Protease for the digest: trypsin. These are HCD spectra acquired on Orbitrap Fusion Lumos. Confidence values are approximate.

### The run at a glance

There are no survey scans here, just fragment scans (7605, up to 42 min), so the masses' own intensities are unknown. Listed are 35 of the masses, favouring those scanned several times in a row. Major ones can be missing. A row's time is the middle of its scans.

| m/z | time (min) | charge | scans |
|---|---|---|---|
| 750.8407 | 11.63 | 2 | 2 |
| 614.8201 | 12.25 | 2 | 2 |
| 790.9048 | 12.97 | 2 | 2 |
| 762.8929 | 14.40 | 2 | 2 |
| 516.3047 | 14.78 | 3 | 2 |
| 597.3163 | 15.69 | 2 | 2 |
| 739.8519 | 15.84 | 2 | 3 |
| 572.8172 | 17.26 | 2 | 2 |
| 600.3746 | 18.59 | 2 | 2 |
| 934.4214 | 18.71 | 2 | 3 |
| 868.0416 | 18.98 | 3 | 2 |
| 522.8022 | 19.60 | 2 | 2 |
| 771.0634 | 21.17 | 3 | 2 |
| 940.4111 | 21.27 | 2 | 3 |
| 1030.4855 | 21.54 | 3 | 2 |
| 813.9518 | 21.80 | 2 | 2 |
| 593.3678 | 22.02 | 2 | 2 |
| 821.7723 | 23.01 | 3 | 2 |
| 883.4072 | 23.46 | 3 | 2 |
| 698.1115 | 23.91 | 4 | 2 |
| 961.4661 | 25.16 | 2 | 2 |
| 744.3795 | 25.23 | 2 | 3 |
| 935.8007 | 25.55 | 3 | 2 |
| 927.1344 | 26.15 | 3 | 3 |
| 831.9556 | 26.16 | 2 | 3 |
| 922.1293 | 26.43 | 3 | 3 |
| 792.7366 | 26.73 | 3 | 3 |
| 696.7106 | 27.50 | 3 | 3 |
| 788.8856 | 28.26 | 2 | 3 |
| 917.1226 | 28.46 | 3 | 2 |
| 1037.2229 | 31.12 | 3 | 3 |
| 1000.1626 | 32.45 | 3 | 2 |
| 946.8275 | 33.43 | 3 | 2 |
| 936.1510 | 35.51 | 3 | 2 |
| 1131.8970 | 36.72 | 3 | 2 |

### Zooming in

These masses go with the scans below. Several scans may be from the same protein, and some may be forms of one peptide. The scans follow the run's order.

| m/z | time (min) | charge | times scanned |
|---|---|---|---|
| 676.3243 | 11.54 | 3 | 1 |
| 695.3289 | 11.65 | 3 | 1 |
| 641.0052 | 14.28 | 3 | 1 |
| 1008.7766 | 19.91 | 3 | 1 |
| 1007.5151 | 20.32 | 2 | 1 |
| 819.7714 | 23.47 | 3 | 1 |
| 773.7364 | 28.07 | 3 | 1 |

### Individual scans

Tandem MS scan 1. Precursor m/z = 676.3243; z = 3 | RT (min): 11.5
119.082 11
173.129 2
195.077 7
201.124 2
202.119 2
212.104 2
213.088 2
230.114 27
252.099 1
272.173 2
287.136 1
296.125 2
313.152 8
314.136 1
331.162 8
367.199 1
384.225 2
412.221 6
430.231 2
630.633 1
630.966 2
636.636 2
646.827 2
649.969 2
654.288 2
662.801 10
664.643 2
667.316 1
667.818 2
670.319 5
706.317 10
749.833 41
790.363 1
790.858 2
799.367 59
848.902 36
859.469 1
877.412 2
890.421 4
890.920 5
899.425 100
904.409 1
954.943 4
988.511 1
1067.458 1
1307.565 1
Marked peaks: internal-TV-28 173.129; internal-TV 201.124; a2 202.119; b2-18 212.104; b2-17 213.088; b2 230.114; y2 272.173; b3-18 313.152; b3-17 314.136; b3 331.162; b4-18 412.221; b4 430.231; y10-17^2 654.288; y10^2 662.801; parent-18^3 670.319; y11^2 706.317; y12^2 749.833; y13-18^2 790.363; y13-17^2 790.858; y13^2 799.367; y14^2 848.902; y15-18^2 890.421; y15-17^2 890.920; y15^2 899.425; y16-17^2 954.943; y10-17 1307.565
Interpretation: TQTVVSSPC(+57.02)QTSC(+57.02)YRPR 90%

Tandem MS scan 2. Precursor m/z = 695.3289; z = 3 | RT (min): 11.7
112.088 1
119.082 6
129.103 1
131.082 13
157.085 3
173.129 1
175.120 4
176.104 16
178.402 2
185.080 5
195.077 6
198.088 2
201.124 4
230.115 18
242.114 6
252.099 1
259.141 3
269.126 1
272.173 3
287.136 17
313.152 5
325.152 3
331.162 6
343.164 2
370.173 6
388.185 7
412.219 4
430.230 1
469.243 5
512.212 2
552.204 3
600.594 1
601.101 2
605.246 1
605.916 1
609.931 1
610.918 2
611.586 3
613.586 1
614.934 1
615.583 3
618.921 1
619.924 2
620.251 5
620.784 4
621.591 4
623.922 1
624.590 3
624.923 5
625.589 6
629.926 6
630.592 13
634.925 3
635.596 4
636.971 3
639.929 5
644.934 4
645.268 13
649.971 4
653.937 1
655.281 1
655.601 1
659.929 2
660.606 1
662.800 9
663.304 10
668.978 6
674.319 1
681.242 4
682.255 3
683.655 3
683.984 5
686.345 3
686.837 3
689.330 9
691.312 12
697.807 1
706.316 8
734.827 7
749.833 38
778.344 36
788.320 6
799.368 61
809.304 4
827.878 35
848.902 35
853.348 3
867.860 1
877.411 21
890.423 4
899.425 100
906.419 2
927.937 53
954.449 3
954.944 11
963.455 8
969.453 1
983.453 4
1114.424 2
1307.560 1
Relative to scan 1, this peptide measures about 57.01 Da heavier. The peaks in common include that scan's y2, y10^2, y11^2, y12^2, y13^2, y14^2 and y15^2. Moved by the same mass: that scan's b2 to 287.136, b3 to 388.185.
Marked peaks: imm(R-17) 112.088; a1 131.082; internal-TV-28 173.129; y1 175.120; internal-TV 201.124; internal-QT 230.115; a2 259.141; b2-18 269.126; y2 272.173; b2 287.136; b3-18 370.173; b3 388.185; b4-18 469.243; y10^2 662.800; y10^2 iso1 663.304; parent-18^3 689.330; y11-17^2 697.807; y11^2 706.316; y12^2 749.833; y13^2 799.368; y14^2 848.902; y15-18^2 890.423; y15^2 899.425; y16-18^2 954.449; y16-17^2 954.944; y16^2 963.455; y10-17 1307.560
Interpretation: (+57.02)-TQTVVSSPC(+57.02)QTSC(+57.02)YRPR 60%

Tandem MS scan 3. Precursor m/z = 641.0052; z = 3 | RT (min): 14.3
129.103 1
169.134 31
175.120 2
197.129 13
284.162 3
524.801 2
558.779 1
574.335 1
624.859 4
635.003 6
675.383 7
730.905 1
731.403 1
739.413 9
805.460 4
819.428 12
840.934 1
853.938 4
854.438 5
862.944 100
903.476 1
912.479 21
Marked peaks: a2 169.134; y1 175.120; b2 197.129; b3 284.162; y9^2 524.801; b10^2 558.779; y10^2 574.335; y11^2 624.859; parent-18^3 635.003; y12^2 675.383; y13-17^2 730.905; y13-17^2 iso1 731.403; y13^2 739.413; y7 805.460; y14^2 819.428; y15-18^2 853.938; y15-17^2 854.438; y15^2 862.944; y16-18^2 903.476; y16^2 912.479
Interpretation: PVSC(+57.02)QTTVSRPVTFVSR 99%

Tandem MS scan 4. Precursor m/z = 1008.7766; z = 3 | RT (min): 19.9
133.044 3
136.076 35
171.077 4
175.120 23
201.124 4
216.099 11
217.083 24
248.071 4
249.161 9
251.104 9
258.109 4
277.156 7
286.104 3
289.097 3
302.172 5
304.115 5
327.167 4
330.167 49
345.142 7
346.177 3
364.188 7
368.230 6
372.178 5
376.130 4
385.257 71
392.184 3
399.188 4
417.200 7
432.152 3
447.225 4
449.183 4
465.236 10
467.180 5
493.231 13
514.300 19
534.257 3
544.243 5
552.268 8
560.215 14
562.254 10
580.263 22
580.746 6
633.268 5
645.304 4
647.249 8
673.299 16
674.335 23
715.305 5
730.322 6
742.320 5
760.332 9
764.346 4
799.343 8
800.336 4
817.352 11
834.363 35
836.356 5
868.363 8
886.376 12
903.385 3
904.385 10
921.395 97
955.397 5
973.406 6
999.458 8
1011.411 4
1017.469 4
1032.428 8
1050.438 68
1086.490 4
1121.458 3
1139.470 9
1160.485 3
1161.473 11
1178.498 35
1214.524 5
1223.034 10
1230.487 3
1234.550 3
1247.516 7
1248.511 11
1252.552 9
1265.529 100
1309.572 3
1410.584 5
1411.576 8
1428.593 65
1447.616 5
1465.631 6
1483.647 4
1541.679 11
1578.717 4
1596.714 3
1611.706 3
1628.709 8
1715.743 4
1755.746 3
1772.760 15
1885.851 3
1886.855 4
Marked peaks: imm(C(cam)) 133.044; imm(Y) 136.076; y1 175.120; internal-SL 201.124; internal-SQ 216.099; b2 217.083; internal-SC(+57.02) 248.071; internal-LY-28 249.161; internal-YS 251.104; internal-QE 258.109; internal-LY 277.156; internal-C(+57.02)Q 289.097; a3 302.172; b3 330.167; internal-SQE 345.142; internal-LYS-18 346.177; internal-LYS 364.188; y3-17 368.230; internal-SC(+57.02)Q 376.130; y3 385.257; internal-DLY 392.184; a4 465.236; b4 493.231; y4 514.300; a5 552.268; internal-PSSC(+57.02)Q 560.215; b5-18 562.254; b5 580.263; y9-18^2 580.746; y10^2 633.268; internal-PSSC(+57.02)QL 673.299; y5 674.335; b7 764.346; y6 834.363; y7-18 903.385; y7 921.395; b9 1011.411; y8-18 1032.428; y8 1050.438; b10-18 1121.458; b10 1139.470; y9-18 1160.485; y9-17 1161.473; y9 1178.498; y21-17^2 1214.524; y21^2 1223.034; b11-18 1234.550; y10-18 1247.516; y10-17 1248.511; b11 1252.552; y10 1265.529; b12 1309.572; y11-18 1410.584; y11-17 1411.576; y11 1428.593; b14-18 1465.631; b14 1483.647; y12 1541.679; b15-18 1578.717; b15 1596.714; y13 1628.709; y14 1715.743; y15-17 1755.746; y15 1772.760; y16 1885.851; y16 iso1 1886.855
Interpretation: TDLYSPSSC(+57.02)QLGSSLYSQESC(+57.02)C(+57.02)EPIR 75%

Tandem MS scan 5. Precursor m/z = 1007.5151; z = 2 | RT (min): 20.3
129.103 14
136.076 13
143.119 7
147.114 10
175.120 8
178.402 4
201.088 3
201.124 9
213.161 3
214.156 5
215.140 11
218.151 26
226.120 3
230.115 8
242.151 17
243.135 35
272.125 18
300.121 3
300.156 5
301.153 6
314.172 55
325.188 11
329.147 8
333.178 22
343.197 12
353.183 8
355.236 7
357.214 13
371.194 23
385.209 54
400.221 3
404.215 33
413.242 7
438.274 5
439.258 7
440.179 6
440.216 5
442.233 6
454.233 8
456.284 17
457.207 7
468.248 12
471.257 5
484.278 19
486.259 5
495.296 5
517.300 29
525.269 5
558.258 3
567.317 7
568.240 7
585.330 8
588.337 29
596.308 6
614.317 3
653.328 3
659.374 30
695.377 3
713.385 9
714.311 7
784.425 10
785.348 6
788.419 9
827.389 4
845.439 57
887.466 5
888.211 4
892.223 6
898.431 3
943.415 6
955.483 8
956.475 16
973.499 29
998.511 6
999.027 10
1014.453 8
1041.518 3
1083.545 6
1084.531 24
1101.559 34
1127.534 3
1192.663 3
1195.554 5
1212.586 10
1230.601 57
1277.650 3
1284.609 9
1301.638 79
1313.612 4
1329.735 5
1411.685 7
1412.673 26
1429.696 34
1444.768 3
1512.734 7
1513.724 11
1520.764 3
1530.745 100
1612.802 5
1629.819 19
Marked peaks: y1-18 129.103; y1 147.114; internal-EA 201.088; y2-17 201.124; a2 215.140; y2 218.151; internal-TQ 230.115; internal-AAV 242.151; b2 243.135; internal-EAA 272.125; internal-LAD 300.156; internal-TQA 301.153; b3 314.172; internal-QAE 329.147; y3 333.178; internal-AAVT 343.197; a4 357.214; internal-EAAV 371.194; b4 385.209; internal-AVTQ 400.221; y4 404.215; a5 456.284; internal-QAEQ 457.207; b5 484.278; y5 517.300; b6-18 567.317; b6 585.330; y6 588.337; y7 659.374; b7-18 695.377; b7 713.385; b8 784.425; y8 788.419; y9 845.439; y10-18 955.483; y10-17 956.475; y10 973.499; parent-18^2 998.511; b10 1041.518; y11-18 1083.545; y11-17 1084.531; y11 1101.559; y12-18 1212.586; y12 1230.601; y13-17 1284.609; y13 1301.638; y14-18 1411.685; y14-17 1412.673; y14 1429.696; y15-18 1512.734; y15-17 1513.724; y15 1530.745; y16 1629.819
Interpretation: LEAAVTQAEQQGEAALADAK 99%

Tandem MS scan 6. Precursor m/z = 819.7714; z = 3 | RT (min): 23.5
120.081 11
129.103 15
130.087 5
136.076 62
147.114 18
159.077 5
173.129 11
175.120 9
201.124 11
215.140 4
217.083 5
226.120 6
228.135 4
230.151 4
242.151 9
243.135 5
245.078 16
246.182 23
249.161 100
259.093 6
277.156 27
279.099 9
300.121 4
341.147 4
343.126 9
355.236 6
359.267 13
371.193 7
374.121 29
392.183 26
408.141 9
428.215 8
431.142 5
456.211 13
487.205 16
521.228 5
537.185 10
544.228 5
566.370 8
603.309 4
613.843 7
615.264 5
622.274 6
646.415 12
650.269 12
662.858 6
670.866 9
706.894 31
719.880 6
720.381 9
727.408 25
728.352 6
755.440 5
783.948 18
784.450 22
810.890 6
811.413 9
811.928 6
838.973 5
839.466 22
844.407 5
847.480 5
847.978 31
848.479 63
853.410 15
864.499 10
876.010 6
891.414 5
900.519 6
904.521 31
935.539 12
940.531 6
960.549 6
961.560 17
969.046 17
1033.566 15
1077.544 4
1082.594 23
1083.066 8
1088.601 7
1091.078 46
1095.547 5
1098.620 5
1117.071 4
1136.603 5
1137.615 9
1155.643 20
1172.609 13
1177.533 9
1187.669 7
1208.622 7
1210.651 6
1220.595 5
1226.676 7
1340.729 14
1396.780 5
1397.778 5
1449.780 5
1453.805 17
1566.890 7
Marked peaks: y1-18 129.103; y1-17 130.087; imm(Y) 136.076; y1 147.114; internal-IS-28 173.129; internal-IS 201.124; internal-EI-28 215.140; internal-DT 217.083; internal-LN 228.135; internal-IQ 242.151; internal-EI 243.135; internal-DE 245.078; y2 246.182; a2 249.161; internal-EE 259.093; b2 277.156; internal-YD 279.099; internal-IQI 355.236; y3 359.267; internal-EIQ 371.193; internal-DEE 374.121; b3 392.183; internal-YDE 408.141; internal-DEEI 487.205; b4 521.228; internal-YDEE 537.185; y11^2 613.843; a5 622.274; y6 646.415; b5 650.269; y12^2 670.866; y13^2 727.408; y14^2 783.948; y14^2 iso1 784.450; y15-18^2 838.973; y15-17^2 839.466; y15^2 847.978; y8 848.479; b7 891.414; y16^2 904.521; y9 961.560; y17^2 969.046; y18^2 1033.566; y19^2 1091.078; y10 1155.643; y20^2 1172.609; y11 1226.676; y12 1340.729; y13 1453.805; y14 1566.890
Interpretation: LYDEEIQILNAH(+57.02)ISDTSVIVK 75%

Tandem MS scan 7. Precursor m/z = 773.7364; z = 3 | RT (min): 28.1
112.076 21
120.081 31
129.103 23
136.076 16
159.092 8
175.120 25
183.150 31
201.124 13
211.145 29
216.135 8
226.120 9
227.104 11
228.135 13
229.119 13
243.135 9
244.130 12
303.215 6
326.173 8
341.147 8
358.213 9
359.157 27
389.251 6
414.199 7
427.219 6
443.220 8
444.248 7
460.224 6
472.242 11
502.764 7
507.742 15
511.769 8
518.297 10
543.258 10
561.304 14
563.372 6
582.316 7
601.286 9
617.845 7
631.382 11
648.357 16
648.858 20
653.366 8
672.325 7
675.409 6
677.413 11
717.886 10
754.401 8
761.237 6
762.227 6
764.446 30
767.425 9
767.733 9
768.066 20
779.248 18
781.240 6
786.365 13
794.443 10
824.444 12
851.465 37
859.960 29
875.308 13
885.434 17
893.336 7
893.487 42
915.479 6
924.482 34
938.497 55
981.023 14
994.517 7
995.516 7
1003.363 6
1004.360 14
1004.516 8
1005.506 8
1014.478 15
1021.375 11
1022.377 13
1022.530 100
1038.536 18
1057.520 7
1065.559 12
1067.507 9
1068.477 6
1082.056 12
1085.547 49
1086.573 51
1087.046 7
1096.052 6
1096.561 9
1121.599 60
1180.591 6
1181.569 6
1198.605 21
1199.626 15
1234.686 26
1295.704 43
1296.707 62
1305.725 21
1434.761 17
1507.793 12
Marked peaks: imm(F) 120.081; y1 175.120; internal-DL-28 201.124; a2 216.135; b2-18 226.120; b2-17 227.104; internal-DL 229.119; internal-LE 243.135; b2 244.130; y2 303.215; b3-18 341.147; b3 359.157; internal-EANV 414.199; b8^2 443.220; a4 444.248; b4 472.242; y8-18^2 502.764; b9^2 507.742; y8^2 511.769; b10^2 543.258; y9^2 561.304; y4 563.372; b5 601.286; y10^2 617.845; y11^2 653.366; b6 672.325; y5 677.413; y12^2 717.886; y6 764.446; y13^2 767.425; parent-18^3 767.733; parent-17^3 768.066; b7 786.365; y14^2 824.444; y15^2 859.960; b8 885.434; y7 893.487; y16-18^2 915.479; y16^2 924.482; y17^2 981.023; y8-18 1004.516; y8-17 1005.506; b9 1014.478; y8 1022.530; y18^2 1038.536; b10-18 1067.507; y19-18^2 1087.046; y19^2 1096.052; y19^2 iso1 1096.561; y9 1121.599; b11-18 1180.591; b11-17 1181.569; b11 1198.605; y10 1234.686; y11 1305.725; y12 1434.761
Interpretation: KS(+27.99)DLEANVEALVEESNFLKR 75%; else (+27.99)-KSDLEANVEALVEESNFLKR 15%

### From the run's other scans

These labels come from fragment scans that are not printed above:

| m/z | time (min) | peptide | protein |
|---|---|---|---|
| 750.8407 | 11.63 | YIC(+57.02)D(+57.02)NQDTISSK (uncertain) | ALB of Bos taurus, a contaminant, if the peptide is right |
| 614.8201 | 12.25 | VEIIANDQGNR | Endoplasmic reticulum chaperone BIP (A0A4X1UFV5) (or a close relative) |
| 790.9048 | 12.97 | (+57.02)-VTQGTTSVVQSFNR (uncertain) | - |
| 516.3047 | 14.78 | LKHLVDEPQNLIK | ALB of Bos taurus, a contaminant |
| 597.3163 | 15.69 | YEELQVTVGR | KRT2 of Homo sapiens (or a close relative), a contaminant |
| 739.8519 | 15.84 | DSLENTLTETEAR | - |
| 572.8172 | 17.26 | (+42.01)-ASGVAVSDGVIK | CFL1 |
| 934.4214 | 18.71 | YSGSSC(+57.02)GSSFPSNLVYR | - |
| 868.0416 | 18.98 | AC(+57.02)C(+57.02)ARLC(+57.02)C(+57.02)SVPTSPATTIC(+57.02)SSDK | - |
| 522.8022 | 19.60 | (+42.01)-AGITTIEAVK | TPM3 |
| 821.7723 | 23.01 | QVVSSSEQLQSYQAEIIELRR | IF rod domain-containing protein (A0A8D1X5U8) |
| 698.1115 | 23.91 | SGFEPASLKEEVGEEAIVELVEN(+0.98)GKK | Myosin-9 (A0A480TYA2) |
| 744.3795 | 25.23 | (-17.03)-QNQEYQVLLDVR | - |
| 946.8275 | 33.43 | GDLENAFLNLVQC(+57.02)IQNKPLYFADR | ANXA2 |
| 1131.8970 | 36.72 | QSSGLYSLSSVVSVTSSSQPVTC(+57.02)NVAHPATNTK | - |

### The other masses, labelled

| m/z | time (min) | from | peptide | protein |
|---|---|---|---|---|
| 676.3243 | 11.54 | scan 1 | TQTVVSSPC(+57.02)QTSC(+57.02)YRPR | - |
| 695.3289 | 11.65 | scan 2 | (+57.02)-TQTVVSSPC(+57.02)QTSC(+57.02)YRPR (uncertain) | - |
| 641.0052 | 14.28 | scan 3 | PVSC(+57.02)QTTVSRPVTFVSR | - |
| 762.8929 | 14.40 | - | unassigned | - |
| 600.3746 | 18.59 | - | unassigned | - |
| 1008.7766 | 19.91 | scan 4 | TDLYSPSSC(+57.02)QLGSSLYSQESC(+57.02)C(+57.02)EPIR (uncertain) | - |
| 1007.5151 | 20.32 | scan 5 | LEAAVTQAEQQGEAALADAK | - |
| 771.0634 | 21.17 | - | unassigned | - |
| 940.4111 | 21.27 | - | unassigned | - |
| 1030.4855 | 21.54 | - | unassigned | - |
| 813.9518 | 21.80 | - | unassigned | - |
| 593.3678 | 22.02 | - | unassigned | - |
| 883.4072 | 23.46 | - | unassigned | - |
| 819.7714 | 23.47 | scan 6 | LYDEEIQILNAH(+57.02)ISDTSVIVK (uncertain) | - |
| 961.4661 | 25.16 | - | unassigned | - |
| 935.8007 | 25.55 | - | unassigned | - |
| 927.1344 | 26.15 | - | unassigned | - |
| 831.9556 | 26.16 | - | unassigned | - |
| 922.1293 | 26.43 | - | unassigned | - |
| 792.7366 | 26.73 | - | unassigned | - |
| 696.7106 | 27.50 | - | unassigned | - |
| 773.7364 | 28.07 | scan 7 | KS(+27.99)DLEANVEALVEESNFLKR (site uncertain) | - |
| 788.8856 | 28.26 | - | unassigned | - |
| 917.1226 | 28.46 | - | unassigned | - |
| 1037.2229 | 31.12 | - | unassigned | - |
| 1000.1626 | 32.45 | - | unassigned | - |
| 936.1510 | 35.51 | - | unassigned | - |